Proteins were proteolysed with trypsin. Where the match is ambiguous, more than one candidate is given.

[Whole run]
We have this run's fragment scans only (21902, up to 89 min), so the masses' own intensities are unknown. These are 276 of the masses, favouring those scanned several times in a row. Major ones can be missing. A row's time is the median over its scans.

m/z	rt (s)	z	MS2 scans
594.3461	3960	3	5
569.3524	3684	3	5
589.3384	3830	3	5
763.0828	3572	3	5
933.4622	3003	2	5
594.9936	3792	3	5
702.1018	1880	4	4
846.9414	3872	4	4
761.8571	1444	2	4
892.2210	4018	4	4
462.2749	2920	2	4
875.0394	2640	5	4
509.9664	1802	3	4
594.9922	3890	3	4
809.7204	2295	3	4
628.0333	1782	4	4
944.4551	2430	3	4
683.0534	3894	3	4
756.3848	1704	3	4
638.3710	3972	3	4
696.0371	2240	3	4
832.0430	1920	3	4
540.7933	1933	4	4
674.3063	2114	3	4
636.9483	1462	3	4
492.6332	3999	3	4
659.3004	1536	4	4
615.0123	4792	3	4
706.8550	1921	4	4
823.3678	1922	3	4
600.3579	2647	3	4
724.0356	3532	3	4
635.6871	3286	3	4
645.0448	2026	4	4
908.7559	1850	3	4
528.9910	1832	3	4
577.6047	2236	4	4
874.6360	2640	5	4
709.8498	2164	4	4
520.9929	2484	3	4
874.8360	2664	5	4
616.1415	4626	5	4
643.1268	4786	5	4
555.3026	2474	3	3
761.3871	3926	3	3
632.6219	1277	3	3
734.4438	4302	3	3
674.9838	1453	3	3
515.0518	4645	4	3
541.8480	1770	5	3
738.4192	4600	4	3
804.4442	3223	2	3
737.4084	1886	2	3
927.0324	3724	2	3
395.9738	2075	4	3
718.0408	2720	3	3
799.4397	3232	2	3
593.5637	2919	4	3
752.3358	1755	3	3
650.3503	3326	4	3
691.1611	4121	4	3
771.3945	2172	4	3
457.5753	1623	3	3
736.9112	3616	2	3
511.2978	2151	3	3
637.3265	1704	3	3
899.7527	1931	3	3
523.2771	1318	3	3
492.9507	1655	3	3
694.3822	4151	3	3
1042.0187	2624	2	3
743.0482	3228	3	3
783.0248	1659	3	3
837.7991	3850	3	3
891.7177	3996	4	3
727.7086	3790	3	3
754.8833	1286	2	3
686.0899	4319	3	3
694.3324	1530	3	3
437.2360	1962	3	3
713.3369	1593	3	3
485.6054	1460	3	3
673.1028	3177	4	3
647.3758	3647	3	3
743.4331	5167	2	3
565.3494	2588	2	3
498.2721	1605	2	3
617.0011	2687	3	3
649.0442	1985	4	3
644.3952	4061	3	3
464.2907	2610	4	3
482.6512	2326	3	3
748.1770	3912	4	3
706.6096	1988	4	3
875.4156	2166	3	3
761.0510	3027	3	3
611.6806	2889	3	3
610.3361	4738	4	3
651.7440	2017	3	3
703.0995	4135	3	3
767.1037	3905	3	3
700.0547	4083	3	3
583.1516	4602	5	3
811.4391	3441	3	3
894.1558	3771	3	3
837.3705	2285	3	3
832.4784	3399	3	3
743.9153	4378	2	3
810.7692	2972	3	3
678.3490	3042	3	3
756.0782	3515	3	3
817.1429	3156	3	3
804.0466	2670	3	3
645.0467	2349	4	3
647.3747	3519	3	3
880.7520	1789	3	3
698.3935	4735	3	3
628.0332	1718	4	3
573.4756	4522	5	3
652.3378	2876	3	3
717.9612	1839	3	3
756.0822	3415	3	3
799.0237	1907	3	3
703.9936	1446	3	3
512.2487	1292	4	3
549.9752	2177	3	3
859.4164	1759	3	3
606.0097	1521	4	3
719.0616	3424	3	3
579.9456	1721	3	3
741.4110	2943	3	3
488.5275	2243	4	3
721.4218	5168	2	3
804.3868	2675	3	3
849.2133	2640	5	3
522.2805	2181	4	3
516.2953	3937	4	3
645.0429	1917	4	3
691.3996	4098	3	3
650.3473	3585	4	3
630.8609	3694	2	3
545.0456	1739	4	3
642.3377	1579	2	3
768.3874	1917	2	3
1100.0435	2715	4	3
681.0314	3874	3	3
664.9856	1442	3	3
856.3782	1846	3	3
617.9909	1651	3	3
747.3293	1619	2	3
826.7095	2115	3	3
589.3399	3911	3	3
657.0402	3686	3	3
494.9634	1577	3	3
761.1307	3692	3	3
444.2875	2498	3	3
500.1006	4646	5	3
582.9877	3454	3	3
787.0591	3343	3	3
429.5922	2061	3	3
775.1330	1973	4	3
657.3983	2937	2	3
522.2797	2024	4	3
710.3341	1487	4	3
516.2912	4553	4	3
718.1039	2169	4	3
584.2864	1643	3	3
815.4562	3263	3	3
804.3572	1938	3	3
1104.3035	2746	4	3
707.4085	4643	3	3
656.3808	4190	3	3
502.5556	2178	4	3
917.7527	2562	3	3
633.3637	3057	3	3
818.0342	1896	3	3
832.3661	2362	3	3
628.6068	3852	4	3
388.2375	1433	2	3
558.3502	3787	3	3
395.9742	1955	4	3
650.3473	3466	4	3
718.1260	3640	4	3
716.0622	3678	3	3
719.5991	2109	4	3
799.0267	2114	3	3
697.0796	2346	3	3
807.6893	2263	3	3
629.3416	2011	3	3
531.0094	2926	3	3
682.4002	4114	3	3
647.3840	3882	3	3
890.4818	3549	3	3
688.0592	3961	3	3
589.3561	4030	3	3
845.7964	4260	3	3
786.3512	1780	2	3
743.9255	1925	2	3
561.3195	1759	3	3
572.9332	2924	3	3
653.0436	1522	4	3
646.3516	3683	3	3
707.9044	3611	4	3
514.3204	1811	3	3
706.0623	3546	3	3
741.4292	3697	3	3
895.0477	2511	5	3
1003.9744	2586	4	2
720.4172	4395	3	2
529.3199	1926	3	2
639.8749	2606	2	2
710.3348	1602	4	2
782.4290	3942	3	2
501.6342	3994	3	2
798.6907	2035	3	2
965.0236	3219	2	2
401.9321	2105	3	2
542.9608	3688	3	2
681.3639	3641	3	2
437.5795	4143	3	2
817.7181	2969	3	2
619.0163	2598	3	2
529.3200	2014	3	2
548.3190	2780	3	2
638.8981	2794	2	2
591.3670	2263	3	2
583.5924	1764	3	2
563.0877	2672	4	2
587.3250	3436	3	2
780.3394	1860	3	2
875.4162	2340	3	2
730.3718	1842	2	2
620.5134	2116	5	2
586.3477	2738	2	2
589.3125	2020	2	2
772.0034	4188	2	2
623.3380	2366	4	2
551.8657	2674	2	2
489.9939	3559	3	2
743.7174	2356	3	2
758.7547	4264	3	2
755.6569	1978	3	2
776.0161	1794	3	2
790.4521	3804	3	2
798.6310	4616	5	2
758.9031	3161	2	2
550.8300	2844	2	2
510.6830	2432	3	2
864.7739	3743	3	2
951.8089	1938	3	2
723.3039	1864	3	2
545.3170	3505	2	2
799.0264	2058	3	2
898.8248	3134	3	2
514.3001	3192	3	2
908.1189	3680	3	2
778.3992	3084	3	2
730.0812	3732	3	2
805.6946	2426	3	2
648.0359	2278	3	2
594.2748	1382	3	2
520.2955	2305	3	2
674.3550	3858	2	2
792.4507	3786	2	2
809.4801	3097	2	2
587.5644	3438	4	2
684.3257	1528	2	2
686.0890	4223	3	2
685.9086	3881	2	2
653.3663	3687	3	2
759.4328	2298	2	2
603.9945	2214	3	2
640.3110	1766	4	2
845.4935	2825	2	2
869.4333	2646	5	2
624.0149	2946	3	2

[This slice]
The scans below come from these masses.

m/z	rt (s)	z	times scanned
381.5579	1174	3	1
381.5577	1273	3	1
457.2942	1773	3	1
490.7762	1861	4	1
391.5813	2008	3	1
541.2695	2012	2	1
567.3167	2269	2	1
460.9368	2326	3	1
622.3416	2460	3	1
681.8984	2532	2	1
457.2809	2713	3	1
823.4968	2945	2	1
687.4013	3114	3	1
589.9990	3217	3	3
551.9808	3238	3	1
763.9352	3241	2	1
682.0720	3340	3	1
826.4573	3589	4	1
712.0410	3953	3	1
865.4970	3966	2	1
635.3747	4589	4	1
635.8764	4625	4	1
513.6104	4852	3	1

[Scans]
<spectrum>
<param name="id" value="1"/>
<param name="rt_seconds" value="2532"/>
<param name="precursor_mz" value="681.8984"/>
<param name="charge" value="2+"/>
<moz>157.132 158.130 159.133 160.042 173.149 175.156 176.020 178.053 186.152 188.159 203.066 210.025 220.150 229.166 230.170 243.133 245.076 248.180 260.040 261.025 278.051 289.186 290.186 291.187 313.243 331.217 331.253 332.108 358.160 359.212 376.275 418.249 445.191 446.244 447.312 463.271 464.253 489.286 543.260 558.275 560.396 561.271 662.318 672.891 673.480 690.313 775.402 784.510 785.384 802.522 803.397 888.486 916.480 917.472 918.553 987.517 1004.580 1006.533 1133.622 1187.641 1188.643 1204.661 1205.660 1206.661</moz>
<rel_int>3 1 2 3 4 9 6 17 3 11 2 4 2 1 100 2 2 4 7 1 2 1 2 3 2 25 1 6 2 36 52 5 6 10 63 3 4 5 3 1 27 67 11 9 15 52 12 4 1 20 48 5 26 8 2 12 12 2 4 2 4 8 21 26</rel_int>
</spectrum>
Labelled peaks: 203.066 [int(SD)]; 230.170 [whole tag]; 243.133 [int(EL)]; 245.076 [int(DE)]; 331.217 [a1+]; 332.108 [int(SDE)]; 358.160 [int(DEL)]; 359.212 [b1+]; 376.275 [y1+]; 418.249 [a2+]; 445.191 [int(SDEL)]; 446.244 [b2+]; 447.312 [y2+]; 543.260 [b3-H2O+]; 560.396 [y3+]; 561.271 [b3+]; 662.318 [a4+]; 672.891 [precursor-H2O++]; 673.480 [y4+]; 690.313 [b4+]; 775.402 [a5+]; 784.510 [y5-H2O+]; 785.384 [b5-H2O+]; 802.522 [y5+]; 803.397 [b5+]; 888.486 [a6+]; 916.480 [b6+]; 987.517 [b7+]; 1004.580 [y7+]
Sequence: (tmt)-ESDELIAK(tmt), 99%

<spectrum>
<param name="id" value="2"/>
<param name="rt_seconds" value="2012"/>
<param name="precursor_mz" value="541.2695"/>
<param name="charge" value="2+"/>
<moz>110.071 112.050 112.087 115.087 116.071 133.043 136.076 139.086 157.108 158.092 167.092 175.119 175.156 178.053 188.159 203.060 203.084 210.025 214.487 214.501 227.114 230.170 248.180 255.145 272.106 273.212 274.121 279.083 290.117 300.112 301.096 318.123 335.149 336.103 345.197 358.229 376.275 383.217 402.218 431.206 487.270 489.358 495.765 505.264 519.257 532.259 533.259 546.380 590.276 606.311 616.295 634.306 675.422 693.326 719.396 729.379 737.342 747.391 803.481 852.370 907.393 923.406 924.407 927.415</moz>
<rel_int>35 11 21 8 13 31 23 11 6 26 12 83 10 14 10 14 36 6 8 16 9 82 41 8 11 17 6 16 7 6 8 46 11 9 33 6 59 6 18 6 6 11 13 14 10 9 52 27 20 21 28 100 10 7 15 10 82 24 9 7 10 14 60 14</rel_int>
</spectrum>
Labelled peaks: 112.087 [imm. R-NH3]; 133.043 [imm. C(cam)]; 157.108 [y1-H2O+]; 158.092 [y1-NH3+]; 175.119 [y1+]; 230.170 [whole tag]; 272.106 [int(GMT-H2O)]; 290.117 [int(GMT)]; 318.123 [y2-NH3+]; 335.149 [y2+]; 345.197 [b1+]; 402.218 [b2+]; 431.206 [y3-NH3+]; 505.264 [a3+]; 532.259 [precursor-H2O++]; 533.259 [b3+]; 606.311 [a4+]; 616.295 [b4-H2O+]; 634.306 [b4+]; 719.396 [a5+]; 729.379 [b5-H2O+]; 737.342 [y6+]; 747.391 [b5+]
Sequence: (tmt)-DGMTIC(cam)R, 99%

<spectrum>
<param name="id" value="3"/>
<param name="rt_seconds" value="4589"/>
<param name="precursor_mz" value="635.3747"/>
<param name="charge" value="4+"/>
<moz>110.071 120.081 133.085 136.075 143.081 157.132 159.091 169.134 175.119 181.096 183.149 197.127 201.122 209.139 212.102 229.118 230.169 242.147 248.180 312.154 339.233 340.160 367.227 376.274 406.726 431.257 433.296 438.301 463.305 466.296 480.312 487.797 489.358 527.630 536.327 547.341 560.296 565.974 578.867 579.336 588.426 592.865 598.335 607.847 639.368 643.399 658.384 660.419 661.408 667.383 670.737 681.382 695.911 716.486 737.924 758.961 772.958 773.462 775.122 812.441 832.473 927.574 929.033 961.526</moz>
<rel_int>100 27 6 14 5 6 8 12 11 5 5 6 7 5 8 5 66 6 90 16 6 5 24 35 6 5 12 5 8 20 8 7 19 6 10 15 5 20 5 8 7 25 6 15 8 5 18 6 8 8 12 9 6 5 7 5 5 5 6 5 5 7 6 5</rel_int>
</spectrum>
Labelled peaks: 110.071 [imm. H]; 120.081 [imm. F]; 230.169 [whole tag]; 340.160 [int(PNQ)]; 376.274 [y1+]; 489.358 [y2+]; 579.336 [b8++]; 588.426 [y3+]; 607.847 [b9++]; 681.382 [b10++]; 716.486 [y4+]; 737.924 [b11++]; 927.574 [y6+]
Sequence: (tmt)-RVELITTDGFLHPNQVLK(tmt), 99%

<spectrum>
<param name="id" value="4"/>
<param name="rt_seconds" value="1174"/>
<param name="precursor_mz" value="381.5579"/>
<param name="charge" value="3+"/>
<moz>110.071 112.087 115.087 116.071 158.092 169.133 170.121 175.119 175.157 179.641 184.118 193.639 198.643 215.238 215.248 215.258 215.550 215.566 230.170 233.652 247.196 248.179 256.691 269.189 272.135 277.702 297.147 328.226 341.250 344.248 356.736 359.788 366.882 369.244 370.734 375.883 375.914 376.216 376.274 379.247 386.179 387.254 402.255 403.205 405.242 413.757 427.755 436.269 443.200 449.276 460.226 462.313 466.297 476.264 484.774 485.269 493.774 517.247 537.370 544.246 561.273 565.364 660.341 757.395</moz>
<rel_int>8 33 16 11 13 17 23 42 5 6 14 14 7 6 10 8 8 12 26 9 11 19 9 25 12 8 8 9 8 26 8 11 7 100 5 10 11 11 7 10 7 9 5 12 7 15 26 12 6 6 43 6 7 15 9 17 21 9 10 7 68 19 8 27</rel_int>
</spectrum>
Labelled peaks: 112.087 [imm. R-NH3]; 158.092 [y1-NH3+]; 175.119 [y1+]; 193.639 [b1++]; 230.170 [whole tag]; 233.652 [b2-NH3++]; 272.135 [y2-NH3+]; 370.734 [b5++]; 375.883 [precursor-NH3+++]; 376.216 [precursor-NH3+++ M+1]; 386.179 [y3-NH3+]; 403.205 [y3+]; 427.755 [b6++]; 443.200 [y4-NH3+]; 460.226 [y4+]; 466.297 [b2-NH3+]; 476.264 [b7-NH3++]; 484.774 [b7++]; 544.246 [y5-NH3+]; 561.273 [y5+]; 565.364 [b3-NH3+]; 660.341 [y6+]; 757.395 [y7+]
Sequence: (tmt)-RPVTGNNR, 99%

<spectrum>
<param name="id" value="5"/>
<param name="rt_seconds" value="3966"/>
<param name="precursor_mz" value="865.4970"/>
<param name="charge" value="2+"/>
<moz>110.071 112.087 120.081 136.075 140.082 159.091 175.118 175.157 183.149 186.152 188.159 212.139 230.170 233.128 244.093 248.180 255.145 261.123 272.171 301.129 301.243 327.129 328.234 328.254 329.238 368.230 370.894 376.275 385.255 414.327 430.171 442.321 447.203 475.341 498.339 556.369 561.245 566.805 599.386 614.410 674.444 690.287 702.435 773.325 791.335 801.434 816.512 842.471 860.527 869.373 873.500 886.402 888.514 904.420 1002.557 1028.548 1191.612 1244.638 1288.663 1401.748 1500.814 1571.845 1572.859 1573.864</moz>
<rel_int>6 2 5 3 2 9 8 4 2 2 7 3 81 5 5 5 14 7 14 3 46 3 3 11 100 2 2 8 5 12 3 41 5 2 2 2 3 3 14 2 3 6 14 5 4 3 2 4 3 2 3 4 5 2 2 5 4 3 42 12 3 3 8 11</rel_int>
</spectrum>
Labelled peaks: 112.087 [imm. R-NH3]; 136.075 [imm. Y]; 159.091 [imm. W]; 175.118 [y1+]; 230.170 [whole tag]; 233.128 [int(PY-CO)]; 244.093 [int(NE)]; 255.145 [y2-NH3+]; 261.123 [int(PY)]; 272.171 [y2+]; 301.129 [int(WN)]; 301.243 [a1+]; 329.238 [b1+]; 368.230 [y3-NH3+]; 385.255 [y3+]; 414.327 [a2+]; 430.171 [int(WNE)]; 442.321 [b2+]; 447.203 [int(PYW)]; 498.339 [y4+]; 561.245 [int(PYWN)]; 599.386 [y5+]; 674.444 [a4+]; 690.287 [int(PYWNE)]; 702.435 [b4+]; 791.335 [int(PYWNET)]; 842.471 [y7+]; 888.514 [b5+]; 1002.557 [b6+]; 1028.548 [y8+]; 1191.612 [y9+]; 1288.663 [y10+]; 1401.748 [y11+]
Sequence: (tmt)-VIPYWNETILPR, 99%

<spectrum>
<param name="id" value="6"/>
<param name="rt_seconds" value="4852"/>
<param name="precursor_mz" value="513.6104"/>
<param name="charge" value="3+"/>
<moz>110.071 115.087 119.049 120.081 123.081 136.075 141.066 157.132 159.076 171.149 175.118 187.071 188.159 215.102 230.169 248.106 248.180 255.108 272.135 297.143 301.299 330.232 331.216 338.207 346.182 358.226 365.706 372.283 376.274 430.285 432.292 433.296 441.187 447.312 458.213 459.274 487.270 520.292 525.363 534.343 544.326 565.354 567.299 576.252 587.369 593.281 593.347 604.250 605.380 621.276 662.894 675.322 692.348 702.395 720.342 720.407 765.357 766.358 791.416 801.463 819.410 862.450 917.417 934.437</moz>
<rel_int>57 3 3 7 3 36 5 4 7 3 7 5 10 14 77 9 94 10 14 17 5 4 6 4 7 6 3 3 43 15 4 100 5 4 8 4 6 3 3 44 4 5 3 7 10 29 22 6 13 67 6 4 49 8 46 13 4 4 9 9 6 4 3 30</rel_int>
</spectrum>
Labelled peaks: 136.075 [imm. Y]; 141.066 [int(TG-H2O)]; 159.076 [int(TG)]; 187.071 [int(DA)]; 215.102 [int(VD)]; 230.169 [whole tag]; 255.108 [b2-NH3+]; 272.135 [b2+]; 376.274 [y1+]; 433.296 [y2+]; 441.187 [b3-NH3+]; 458.213 [b3+]; 534.343 [y3+]; 587.369 [y4-H2O+]; 593.281 [a4+]; 604.250 [b4-NH3+]; 605.380 [y4+]; 621.276 [b4+]; 692.348 [a5+]; 702.395 [y5-H2O+]; 720.342 [b5+]; 720.407 [y5+]; 791.416 [a6+]; 801.463 [y6-H2O+]; 819.410 [b6+]; 917.417 [b7-NH3+]; 934.437 [b7+]
Sequence: RDWYVVDATGK(tmt), 99%

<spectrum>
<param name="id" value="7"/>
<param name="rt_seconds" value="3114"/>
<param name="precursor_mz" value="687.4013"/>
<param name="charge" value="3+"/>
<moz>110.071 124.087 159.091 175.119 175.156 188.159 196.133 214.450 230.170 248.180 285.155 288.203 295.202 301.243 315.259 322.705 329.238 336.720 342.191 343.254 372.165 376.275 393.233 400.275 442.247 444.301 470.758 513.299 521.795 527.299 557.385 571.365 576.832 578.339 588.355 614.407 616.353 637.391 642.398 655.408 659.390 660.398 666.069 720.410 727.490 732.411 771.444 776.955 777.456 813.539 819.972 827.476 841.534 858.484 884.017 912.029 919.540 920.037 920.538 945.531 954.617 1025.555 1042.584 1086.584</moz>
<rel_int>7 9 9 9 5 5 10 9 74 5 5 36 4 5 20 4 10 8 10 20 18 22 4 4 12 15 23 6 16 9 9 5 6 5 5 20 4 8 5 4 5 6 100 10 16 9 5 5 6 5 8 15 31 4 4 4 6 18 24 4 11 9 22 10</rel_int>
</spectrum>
Labelled peaks: 230.170 [whole tag]; 285.155 [int(GLN)]; 295.202 [y3++]; 315.259 [a1+]; 343.254 [b1+]; 376.275 [y1+]; 444.301 [b2+]; 557.385 [b3+]; 614.407 [b4+]; 666.069 [precursor-CH4SO+++]; 727.490 [b5+]; 813.539 [a6+]; 841.534 [b6+]; 945.531 [y7-CH4SO+]; 954.617 [b7+]; 1042.584 [y8-CH4SO+]
Sequence: (tmt)-ITIGLNLPSGEM(ox)GRK(tmt), 99%
Looks chimeric with: (tmt)-VIEAESLDLR (2+), giving 175.119 [y1+]; 288.203 [y2+]; 571.365 [b3+]; 642.398 [b4+]; 771.444 [b5+]; 1086.584 [b8+]

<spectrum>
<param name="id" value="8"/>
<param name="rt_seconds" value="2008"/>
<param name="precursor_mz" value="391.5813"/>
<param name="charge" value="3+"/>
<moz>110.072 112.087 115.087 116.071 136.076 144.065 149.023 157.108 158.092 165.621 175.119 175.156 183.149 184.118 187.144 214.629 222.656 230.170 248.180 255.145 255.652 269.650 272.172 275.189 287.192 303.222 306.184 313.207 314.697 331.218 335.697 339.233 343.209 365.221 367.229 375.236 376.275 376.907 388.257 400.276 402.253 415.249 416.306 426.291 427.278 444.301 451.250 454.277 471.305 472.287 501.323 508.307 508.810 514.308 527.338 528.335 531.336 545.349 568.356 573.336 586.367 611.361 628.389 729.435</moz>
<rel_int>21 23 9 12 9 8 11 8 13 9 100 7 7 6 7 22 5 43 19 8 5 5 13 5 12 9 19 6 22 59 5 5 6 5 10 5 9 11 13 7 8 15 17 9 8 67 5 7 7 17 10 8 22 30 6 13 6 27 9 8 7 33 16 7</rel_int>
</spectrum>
Labelled peaks: 112.087 [imm. R-NH3]; 157.108 [y1-H2O+]; 158.092 [y1-NH3+]; 175.119 [y1+]; 222.656 [y3++]; 230.170 [whole tag]; 303.222 [a1+]; 306.184 [y5-NH3++]; 313.207 [y2-H2O+]; 314.697 [y5++]; 331.218 [b1+]; 365.221 [y6++]; 416.306 [a2+]; 426.291 [b2-H2O+]; 427.278 [y3-NH3+]; 444.301 [b2+]; 454.277 [int(PSLR)]; 514.308 [y4-NH3+]; 527.338 [b3-H2O+]; 531.336 [y4+]; 545.349 [b3+]; 611.361 [y5-NH3+]; 628.389 [y5+]; 729.435 [b5+]
Sequence: (tmt)-TLTPSLRR, 99%

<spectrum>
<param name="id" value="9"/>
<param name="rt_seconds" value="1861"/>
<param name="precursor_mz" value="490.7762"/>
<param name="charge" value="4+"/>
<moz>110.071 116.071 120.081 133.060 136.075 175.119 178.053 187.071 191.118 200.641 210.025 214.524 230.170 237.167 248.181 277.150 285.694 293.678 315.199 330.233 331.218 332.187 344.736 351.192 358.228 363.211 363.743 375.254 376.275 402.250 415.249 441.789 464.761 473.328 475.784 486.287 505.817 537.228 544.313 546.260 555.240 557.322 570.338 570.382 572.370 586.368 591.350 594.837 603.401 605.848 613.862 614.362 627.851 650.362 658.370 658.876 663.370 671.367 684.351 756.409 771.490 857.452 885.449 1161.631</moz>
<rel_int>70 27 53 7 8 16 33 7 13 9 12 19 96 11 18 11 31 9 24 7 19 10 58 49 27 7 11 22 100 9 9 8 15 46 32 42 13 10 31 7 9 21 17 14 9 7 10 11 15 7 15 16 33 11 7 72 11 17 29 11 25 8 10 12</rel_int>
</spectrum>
Labelled peaks: 110.071 [imm. H]; 120.081 [imm. F]; 230.170 [whole tag]; 330.233 [a1+]; 344.736 [y4++]; 358.228 [b1+]; 363.211 [y7+++]; 376.275 [y1+]; 402.250 [y5++]; 475.784 [y6++]; 486.287 [b2+]; 544.313 [y7++]; 557.322 [b3+]; 572.370 [y3-NH3+]; 594.837 [y8++]; 671.367 [b4+]
Sequence: (tmt)-QQANTTHFDVGRK(tmt), 99%

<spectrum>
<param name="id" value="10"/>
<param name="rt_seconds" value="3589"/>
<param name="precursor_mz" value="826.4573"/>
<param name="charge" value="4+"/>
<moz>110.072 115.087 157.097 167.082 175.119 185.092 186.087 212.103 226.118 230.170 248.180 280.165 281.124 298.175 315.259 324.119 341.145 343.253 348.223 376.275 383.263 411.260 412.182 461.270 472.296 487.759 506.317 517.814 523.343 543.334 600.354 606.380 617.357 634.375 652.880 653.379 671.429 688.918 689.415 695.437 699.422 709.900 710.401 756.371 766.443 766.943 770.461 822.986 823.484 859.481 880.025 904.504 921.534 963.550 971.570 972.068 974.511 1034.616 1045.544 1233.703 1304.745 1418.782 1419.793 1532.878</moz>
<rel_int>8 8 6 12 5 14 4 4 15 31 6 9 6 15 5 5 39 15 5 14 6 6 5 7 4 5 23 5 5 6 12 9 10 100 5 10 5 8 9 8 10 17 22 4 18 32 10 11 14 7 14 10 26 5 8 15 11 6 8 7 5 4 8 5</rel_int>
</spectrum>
Labelled peaks: 157.097 [int(PS-CO)]; 167.082 [int(PS-H2O)]; 185.092 [int(PS)]; 186.087 [int(NA)]; 212.103 [int(NP)]; 226.118 [int(QP)]; 230.170 [whole tag]; 280.165 [int(PSL-H2O)]; 298.175 [int(PSL)]; 315.259 [a1+]; 341.145 [int(PQD)]; 343.253 [b1+]; 348.223 [y3++]; 376.275 [y1+]; 411.260 [int(PSLI)]; 412.182 [int(PQDA)]; 461.270 [y5++]; 506.317 [b2+]; 517.814 [y6++]; 606.380 [a3+]; 617.357 [y8++]; 634.375 [b3+]; 652.880 [y9++]; 695.437 [y3+]; 709.900 [y10++]; 710.401 [y10++ M+1]; 766.443 [y11++]; 766.943 [y11++ M+1]; 822.986 [y12++]; 823.484 [y12++ M+1]; 859.481 [b5+]; 904.504 [y5-NH3+]; 921.534 [y5+]; 971.570 [y15++]; 972.068 [y15++ M+1]; 974.511 [b6+]; 1034.616 [y6+]; 1045.544 [b7+]; 1233.703 [y8+]; 1304.745 [y9+]; 1418.782 [y10+]
Sequence: (tmt)-LYQPQDATTNPSLILNAAQIPEYRK(tmt), 99%

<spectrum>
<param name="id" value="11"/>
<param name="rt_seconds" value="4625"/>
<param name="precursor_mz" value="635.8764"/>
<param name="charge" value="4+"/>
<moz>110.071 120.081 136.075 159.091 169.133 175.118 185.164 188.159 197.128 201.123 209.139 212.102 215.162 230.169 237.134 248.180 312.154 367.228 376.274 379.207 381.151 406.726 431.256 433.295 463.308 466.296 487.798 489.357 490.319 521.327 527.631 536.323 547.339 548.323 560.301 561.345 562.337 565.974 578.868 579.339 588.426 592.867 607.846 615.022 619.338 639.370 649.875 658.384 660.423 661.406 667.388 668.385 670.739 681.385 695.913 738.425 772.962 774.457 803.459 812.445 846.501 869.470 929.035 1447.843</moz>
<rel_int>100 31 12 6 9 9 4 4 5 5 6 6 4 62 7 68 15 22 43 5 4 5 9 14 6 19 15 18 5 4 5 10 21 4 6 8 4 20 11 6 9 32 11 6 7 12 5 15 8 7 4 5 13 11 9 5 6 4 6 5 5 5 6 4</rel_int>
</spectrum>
Labelled peaks: 110.071 [imm. H]; 120.081 [imm. F]; 230.169 [whole tag]; 376.274 [y1+]; 489.357 [y2+]; 579.339 [b8++]; 588.426 [y3+]; 607.846 [b9++]; 681.385 [b10++]
Sequence: (tmt)-RVELITTDGFLHPNQVLK(tmt) selected as M+2, 75%

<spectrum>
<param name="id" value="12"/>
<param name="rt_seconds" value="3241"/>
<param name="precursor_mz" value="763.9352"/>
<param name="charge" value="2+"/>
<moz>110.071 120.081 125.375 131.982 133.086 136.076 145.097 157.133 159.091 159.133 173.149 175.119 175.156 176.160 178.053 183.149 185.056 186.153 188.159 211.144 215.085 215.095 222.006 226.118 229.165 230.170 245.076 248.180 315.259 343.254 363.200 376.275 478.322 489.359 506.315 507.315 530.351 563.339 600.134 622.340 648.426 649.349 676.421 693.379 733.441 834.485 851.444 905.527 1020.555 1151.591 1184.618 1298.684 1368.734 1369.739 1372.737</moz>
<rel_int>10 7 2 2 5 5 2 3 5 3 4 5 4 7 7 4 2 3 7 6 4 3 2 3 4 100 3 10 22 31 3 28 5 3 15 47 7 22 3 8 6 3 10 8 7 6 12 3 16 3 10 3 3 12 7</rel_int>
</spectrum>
Labelled peaks: 136.076 [imm. Y]; 230.170 [whole tag]; 315.259 [a1+]; 343.254 [b1+]; 376.275 [y1+]; 478.322 [a2+]; 506.315 [b2+]; 507.315 [y2+]; 563.339 [b3+]; 622.340 [y3+]; 648.426 [a4+]; 676.421 [b4+]; 693.379 [y4+]; 733.441 [b5+]; 834.485 [b6+]; 851.444 [y6+]; 905.527 [b7+]; 1020.555 [b8+]; 1151.591 [b9+]; 1184.618 [y9+]
Sequence: (tmt)-LYGLGTADMK(tmt), 99%

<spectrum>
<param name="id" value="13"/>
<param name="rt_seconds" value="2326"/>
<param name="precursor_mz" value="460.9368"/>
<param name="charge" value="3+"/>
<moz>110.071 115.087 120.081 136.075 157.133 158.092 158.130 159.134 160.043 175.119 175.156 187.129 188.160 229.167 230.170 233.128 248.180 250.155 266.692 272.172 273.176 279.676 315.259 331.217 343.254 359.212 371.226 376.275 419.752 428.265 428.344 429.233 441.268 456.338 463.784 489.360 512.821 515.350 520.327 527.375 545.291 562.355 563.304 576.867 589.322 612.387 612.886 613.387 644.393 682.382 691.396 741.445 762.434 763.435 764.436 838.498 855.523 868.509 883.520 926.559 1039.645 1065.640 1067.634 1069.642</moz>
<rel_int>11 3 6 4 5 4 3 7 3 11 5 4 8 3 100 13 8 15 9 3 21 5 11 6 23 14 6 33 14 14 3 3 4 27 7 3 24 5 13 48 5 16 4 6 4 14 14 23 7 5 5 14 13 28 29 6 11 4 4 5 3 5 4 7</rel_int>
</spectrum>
Labelled peaks: 158.092 [y1-NH3+]; 175.119 [y1+]; 230.170 [whole tag]; 272.172 [y2+]; 315.259 [a1+]; 343.254 [b1+]
Sequence: (tmt)-LEPTAPALSPR, 90%

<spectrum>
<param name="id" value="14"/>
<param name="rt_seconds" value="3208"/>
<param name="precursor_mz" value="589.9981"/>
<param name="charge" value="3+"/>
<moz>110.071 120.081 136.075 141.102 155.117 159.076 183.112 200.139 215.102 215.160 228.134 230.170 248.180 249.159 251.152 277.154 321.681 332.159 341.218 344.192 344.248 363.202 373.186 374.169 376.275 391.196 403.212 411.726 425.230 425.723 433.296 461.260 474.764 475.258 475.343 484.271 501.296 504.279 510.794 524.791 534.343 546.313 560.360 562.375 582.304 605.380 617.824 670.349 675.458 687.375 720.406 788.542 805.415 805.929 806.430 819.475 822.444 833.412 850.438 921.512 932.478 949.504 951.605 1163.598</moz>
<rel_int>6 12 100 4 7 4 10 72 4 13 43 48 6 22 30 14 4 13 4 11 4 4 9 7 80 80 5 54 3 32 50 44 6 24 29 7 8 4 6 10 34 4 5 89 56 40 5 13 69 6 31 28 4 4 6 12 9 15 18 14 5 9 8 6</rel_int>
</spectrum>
Relative to scan 6, the neutral mass is about 229.16 Da heavier. The peaks in common include that scan's y1+, y2+, y3+, y4+ and y5+. Moved by the same mass: that scan's b2+ to 501.296, b3+ to 687.375, b4+ to 850.438, b5+ to 949.504, b7+ to 1163.598.
Labelled peaks: 136.075 [imm. Y]; 159.076 [int(TG)]; 215.102 [int(VD)]; 230.170 [whole tag]; 251.152 [b2++]; 344.192 [b3++]; 376.275 [y1+]; 425.723 [b4++]; 433.296 [y2+]; 475.258 [b5++]; 484.271 [b2-NH3+]; 501.296 [b2+]; 524.791 [b6++]; 534.343 [y3+]; 582.304 [b7++]; 605.380 [y4+]; 617.824 [b8++]; 670.349 [b3-NH3+]; 687.375 [b3+]; 720.406 [y5+]; 819.475 [y6+]; 822.444 [a4+]; 833.412 [b4-NH3+]; 850.438 [b4+]; 921.512 [a5+]; 932.478 [b5-NH3+]; 949.504 [b5+]; 1163.598 [b7+]
Sequence: (tmt)-RDWYVVDATGK(tmt), 99%

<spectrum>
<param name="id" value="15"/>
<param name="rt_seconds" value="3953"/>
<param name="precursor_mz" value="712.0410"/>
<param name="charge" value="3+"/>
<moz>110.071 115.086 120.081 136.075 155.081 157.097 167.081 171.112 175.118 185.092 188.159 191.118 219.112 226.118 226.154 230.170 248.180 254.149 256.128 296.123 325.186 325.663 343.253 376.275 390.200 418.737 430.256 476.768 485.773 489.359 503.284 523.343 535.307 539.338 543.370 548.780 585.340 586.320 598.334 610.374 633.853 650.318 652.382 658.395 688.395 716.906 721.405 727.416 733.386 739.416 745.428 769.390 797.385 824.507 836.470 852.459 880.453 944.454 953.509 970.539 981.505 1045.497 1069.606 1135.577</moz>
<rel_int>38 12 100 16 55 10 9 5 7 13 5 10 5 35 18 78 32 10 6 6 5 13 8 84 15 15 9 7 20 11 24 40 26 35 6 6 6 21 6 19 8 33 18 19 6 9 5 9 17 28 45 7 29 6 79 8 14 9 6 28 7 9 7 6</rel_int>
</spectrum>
Labelled peaks: 120.081 [imm. F]; 230.170 [whole tag]; 254.149 [int(PGV)]; 256.128 [int(TPG)]; 376.275 [y1+]; 390.200 [b1+]; 418.737 [y5++]; 503.284 [b2+]; 523.343 [y2+]; 586.320 [b3-CH4SO+]; 650.318 [b3+]; 652.382 [y3+]; 721.405 [y4-H2O+]; 733.386 [b4-CH4SO+]; 739.416 [y4+]; 769.390 [a4+]; 797.385 [b4+]; 836.470 [y5+]; 880.453 [b5-CH4SO+]; 944.454 [b5+]; 981.505 [b6-CH4SO+]; 1045.497 [b6+]; 1135.577 [b8-CH4SO+]
Sequence: (tmt)-C(cam)LM(ox)FFTPGVPSEFK(tmt), 99%

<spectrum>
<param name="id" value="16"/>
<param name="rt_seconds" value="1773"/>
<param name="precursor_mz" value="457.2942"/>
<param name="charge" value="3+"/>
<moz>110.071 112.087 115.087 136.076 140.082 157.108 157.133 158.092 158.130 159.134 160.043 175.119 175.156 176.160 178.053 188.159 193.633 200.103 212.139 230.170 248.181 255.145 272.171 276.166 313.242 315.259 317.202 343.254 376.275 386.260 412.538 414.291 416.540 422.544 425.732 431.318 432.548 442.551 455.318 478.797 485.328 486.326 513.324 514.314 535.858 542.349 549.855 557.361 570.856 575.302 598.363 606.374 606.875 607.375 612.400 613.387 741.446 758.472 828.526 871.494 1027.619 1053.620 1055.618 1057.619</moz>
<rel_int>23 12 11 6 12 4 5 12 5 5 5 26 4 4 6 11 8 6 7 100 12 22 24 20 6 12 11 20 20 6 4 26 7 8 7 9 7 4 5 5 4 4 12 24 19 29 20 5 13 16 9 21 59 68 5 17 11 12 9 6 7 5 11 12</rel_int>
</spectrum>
Labelled peaks: 112.087 [imm. R-NH3]; 157.108 [y1-H2O+]; 158.092 [y1-NH3+]; 175.119 [y1+]; 230.170 [whole tag]; 255.145 [y2-NH3+]; 272.171 [y2+]; 315.259 [a1+]; 343.254 [b1+]; 414.291 [b2+]; 478.797 [y6++]; 514.314 [y7++]; 542.349 [b3+]; 549.855 [b6++]; 557.361 [int(AQK(tmt))]; 612.400 [y3-NH3+]; 613.387 [b4+]; 741.446 [b5+]; 828.526 [y5+]; 1027.619 [y7+]
Sequence: (tmt)-LAQAQK(tmt)PR, 99%

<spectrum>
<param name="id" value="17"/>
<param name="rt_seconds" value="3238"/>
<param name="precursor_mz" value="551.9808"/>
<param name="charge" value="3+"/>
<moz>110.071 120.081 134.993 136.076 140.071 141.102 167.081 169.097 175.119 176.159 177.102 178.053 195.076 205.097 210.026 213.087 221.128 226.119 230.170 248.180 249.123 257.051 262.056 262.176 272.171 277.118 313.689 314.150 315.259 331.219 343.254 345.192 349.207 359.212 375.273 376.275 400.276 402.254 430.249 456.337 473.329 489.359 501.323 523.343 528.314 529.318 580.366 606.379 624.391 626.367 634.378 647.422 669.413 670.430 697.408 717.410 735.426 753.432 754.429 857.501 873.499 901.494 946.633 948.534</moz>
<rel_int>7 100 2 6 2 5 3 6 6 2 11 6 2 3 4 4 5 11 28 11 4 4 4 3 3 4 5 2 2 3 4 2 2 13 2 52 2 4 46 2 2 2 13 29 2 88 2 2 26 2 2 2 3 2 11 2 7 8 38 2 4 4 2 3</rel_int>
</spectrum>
Labelled peaks: 120.081 [imm. F]; 141.102 [int(PA-CO)]; 169.097 [int(PA)]; 177.102 [int(GF-CO)]; 205.097 [int(GF)]; 221.128 [int(TF-CO)]; 226.119 [int(PAG)]; 230.170 [whole tag]; 249.123 [int(TF)]; 262.176 [y2++]; 277.118 [int(FE)]; 331.219 [a1+]; 359.212 [b1+]; 376.275 [y1+]; 402.254 [a2+]; 430.249 [b2+]; 501.323 [a3+]; 523.343 [y2+]; 529.318 [b3+]; 606.379 [y3-H2O+]; 624.391 [y3+]; 626.367 [b4+]; 669.413 [a5+]; 697.408 [b5+]; 735.426 [y4-H2O+]; 753.432 [y4+]; 754.429 [b6+]; 873.499 [a7+]; 901.494 [b7+]
Sequence: (tmt)-EAVPAGFETFK(tmt), 99%

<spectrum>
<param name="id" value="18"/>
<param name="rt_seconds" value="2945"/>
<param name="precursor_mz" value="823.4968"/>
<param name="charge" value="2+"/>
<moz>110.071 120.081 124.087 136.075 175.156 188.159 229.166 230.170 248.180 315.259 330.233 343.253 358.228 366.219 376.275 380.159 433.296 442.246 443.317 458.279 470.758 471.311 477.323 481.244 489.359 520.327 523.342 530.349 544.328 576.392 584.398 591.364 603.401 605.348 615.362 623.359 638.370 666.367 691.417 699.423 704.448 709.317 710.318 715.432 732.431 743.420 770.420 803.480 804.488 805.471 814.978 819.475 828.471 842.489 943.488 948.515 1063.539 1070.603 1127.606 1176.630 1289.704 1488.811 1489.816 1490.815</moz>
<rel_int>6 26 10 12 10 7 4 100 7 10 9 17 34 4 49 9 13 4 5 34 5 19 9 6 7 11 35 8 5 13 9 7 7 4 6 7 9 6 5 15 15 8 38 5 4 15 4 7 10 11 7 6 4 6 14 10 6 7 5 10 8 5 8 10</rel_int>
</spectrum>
Labelled peaks: 230.170 [whole tag]; 315.259 [a1+]; 343.253 [b1+]; 376.275 [y1+]; 477.323 [y2+]; 544.328 [b3+]; 576.392 [y3+]; 615.362 [b4+]; 691.417 [y4+]; 715.432 [a5+]; 743.420 [b5+]; 814.978 [precursor-NH3++]; 842.489 [b6+]; 1070.603 [b8+]
Sequence: (tmt)-LSNAQVIDVTK(tmt), 99%
Looks chimeric with: (tmt)-QIIDEDLASGK(tmt) (2+), giving 433.296 [y2+]; 471.311 [b2+]; 520.327 [y3+]; 584.398 [b3+]; 591.364 [y4+]; 699.423 [b4+]; 704.448 [y5+]; 819.475 [y6+]; 943.488 [b6+]; 948.515 [y7+]; 1063.539 [y8+]; 1127.606 [b8+]; 1176.630 [y9+]; 1289.704 [y10+]

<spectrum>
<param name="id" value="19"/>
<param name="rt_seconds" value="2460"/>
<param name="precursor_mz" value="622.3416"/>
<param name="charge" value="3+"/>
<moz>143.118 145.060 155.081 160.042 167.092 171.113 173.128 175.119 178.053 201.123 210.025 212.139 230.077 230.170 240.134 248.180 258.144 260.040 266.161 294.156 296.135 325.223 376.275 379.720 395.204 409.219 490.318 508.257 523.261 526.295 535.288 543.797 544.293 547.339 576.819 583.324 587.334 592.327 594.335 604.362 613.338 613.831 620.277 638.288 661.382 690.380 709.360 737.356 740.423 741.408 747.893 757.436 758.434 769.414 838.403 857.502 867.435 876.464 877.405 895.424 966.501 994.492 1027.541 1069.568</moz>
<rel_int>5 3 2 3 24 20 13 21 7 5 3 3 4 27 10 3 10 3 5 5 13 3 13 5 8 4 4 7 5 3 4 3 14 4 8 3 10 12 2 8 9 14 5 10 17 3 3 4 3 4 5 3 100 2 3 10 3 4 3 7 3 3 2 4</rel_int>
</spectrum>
Labelled peaks: no ion series assigned
Sequence: no peptide assigned

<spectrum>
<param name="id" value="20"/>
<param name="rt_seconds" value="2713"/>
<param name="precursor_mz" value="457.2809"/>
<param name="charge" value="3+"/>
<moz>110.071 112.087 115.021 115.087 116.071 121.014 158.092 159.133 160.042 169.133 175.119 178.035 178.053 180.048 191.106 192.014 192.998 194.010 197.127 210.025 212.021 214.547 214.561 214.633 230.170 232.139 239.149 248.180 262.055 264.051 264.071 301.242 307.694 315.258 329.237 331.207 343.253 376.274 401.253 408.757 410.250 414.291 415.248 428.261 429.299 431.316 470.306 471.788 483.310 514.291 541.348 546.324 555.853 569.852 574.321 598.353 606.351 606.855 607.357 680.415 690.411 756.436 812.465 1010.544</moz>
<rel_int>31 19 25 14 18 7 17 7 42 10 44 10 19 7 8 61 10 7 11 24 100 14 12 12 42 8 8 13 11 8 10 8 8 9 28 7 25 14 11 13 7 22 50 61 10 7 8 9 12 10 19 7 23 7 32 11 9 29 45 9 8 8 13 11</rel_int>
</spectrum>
Labelled peaks: 112.087 [imm. R-NH3]; 158.092 [y1-NH3+]; 175.119 [y1+]; 214.633 [y4++]; 230.170 [whole tag]; 232.139 [y2+]; 315.258 [a1+]; 331.207 [y3+]; 343.253 [b1+]; 410.250 [y4-H2O+]; 414.291 [b2+]; 415.248 [b5++]; 428.261 [y4+]; 471.788 [b6++]; 514.291 [y9++]; 541.348 [y5+]; 546.324 [a3+]; 569.852 [b8++]; 574.321 [b3+]; 598.353 [b9++]; 680.415 [y6-NH3+]; 812.465 [b5-NH3+]; 1010.544 [y9-NH3+]
Sequence: (tmt)-IAC(cam)VRIPVGR, 65%; (tmt)-LAC(cam)VRIPVGR, 35%

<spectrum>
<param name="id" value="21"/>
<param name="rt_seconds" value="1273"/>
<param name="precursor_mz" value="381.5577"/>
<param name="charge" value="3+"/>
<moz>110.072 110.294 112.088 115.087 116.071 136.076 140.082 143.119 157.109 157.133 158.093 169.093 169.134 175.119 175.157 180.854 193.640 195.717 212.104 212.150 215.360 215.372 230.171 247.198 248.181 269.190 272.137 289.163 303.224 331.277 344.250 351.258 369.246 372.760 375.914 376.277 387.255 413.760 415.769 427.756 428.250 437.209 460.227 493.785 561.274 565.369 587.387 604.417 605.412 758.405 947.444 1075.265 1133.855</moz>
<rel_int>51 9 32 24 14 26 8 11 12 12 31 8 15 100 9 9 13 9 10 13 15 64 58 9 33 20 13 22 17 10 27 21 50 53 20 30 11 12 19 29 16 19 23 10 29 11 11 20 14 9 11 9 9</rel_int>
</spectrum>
The same precursor as scan 4, but 2 min later. Shared peaks include scan 4's b1++, b6++, y1+, y4+ and y5+.
Labelled peaks: 112.088 [imm. R-NH3]; 157.109 [y1-H2O+]; 158.093 [y1-NH3+]; 175.119 [y1+]; 193.640 [b1++]; 230.171 [whole tag]; 272.137 [y2-NH3+]; 289.163 [y2+]; 427.756 [b6++]; 460.227 [y4+]; 561.274 [y5+]; 565.369 [b3-NH3+]
Sequence: (tmt)-RPVTGNNR, 98%

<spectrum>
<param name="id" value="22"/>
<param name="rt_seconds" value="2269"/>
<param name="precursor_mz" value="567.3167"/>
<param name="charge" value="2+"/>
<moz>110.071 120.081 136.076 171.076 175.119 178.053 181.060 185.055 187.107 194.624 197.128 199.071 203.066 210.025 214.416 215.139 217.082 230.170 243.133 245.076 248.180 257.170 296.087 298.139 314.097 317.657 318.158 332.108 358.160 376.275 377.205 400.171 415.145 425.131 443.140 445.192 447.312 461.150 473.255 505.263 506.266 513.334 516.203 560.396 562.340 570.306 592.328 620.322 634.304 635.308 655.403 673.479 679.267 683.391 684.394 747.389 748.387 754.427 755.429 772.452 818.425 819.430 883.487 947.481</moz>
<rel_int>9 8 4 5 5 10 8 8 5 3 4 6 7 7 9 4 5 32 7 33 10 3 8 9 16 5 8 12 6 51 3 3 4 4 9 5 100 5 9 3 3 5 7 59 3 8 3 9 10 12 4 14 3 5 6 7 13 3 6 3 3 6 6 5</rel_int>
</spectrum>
Compared with scan 1, the neutral mass is about 229.16 Da lighter. Shared peaks include that scan's y1+, y2+, y3+ and y4+. Moved by the same mass: scan 1's b2+ to 217.082, b3+ to 332.108, b4+ to 461.150.
Labelled peaks: 185.055 [int(SD-H2O)]; 199.071 [b2-H2O+]; 203.066 [int(SD)]; 215.139 [int(EL-CO)]; 217.082 [b2+]; 230.170 [whole tag]; 243.133 [int(EL)]; 245.076 [int(DE)]; 314.097 [b3-H2O+]; 332.108 [b3+]; 358.160 [int(DEL)]; 376.275 [y1+]; 443.140 [b4-H2O+]; 445.192 [int(SDEL)]; 447.312 [y2+]; 461.150 [b4+]; 560.396 [y3+]; 673.479 [y4+]
Sequence: ESDELIAK(tmt), 99%

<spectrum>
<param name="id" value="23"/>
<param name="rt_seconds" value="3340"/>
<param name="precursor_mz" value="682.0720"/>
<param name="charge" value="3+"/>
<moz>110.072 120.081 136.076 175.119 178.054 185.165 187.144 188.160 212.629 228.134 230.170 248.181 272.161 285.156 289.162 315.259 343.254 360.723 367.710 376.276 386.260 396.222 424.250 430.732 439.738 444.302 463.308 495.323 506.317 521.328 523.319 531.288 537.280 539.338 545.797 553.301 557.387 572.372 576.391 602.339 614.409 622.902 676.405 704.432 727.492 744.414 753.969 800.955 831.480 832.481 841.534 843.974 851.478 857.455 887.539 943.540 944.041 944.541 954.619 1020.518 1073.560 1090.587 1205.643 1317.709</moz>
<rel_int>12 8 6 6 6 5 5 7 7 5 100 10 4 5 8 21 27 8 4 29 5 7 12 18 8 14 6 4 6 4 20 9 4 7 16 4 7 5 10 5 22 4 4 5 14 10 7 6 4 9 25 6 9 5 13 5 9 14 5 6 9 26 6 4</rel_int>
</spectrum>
Compared with scan 7, the neutral mass is about 15.99 Da lighter. Recurring here: that scan's b1+, b2+, b3+, b4+, b5+, b6+, b7+ and y1+.
Labelled peaks: 228.134 [int(LN)]; 230.170 [whole tag]; 272.161 [int(TIG)]; 285.156 [int(GLN)]; 315.259 [a1+]; 343.254 [b1+]; 360.723 [y4++]; 376.276 [y1+]; 444.302 [b2+]; 537.280 [y8-NH3++]; 545.797 [y8++]; 557.387 [b3+]; 572.372 [y3-NH3+]; 602.339 [y9++]; 614.409 [b4+]; 727.492 [b5+]; 744.414 [y12++]; 800.955 [y13++]; 841.534 [b6+]; 851.478 [y14++]; 954.619 [b7+]; 1073.560 [y8-NH3+]; 1090.587 [y8+]; 1317.709 [y10+]
Sequence: (tmt)-ITIGLNLPSGEMGRK(tmt), 99%

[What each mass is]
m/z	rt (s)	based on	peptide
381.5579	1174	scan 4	(tmt)-RPVTGNNR
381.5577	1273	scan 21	(tmt)-RPVTGNNR
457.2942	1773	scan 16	(tmt)-LAQAQK(tmt)PR
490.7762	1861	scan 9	(tmt)-QQANTTHFDVGRK(tmt)
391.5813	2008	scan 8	(tmt)-TLTPSLRR
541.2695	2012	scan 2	(tmt)-DGMTIC(cam)R
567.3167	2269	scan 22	ESDELIAK(tmt)
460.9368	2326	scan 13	(tmt)-LEPTAPALSPR
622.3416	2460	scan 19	no label
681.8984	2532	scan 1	(tmt)-ESDELIAK(tmt)
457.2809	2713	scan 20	(tmt)-IAC(cam)VRIPVGR (I or L uncertain)
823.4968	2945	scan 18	(tmt)-LSNAQVIDVTK(tmt)
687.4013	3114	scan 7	(tmt)-ITIGLNLPSGEM(ox)GRK(tmt)
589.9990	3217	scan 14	(tmt)-RDWYVVDATGK(tmt)
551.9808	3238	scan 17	(tmt)-EAVPAGFETFK(tmt)
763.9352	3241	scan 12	(tmt)-LYGLGTADMK(tmt)
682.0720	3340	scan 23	(tmt)-ITIGLNLPSGEMGRK(tmt)
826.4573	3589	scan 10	(tmt)-LYQPQDATTNPSLILNAAQIPEYRK(tmt)
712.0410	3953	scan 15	(tmt)-C(cam)LM(ox)FFTPGVPSEFK(tmt)
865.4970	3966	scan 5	(tmt)-VIPYWNETILPR
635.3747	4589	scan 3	(tmt)-RVELITTDGFLHPNQVLK(tmt)
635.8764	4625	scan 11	(tmt)-RVELITTDGFLHPNQVLK(tmt) selected as M+2 (uncertain)
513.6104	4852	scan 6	RDWYVVDATGK(tmt)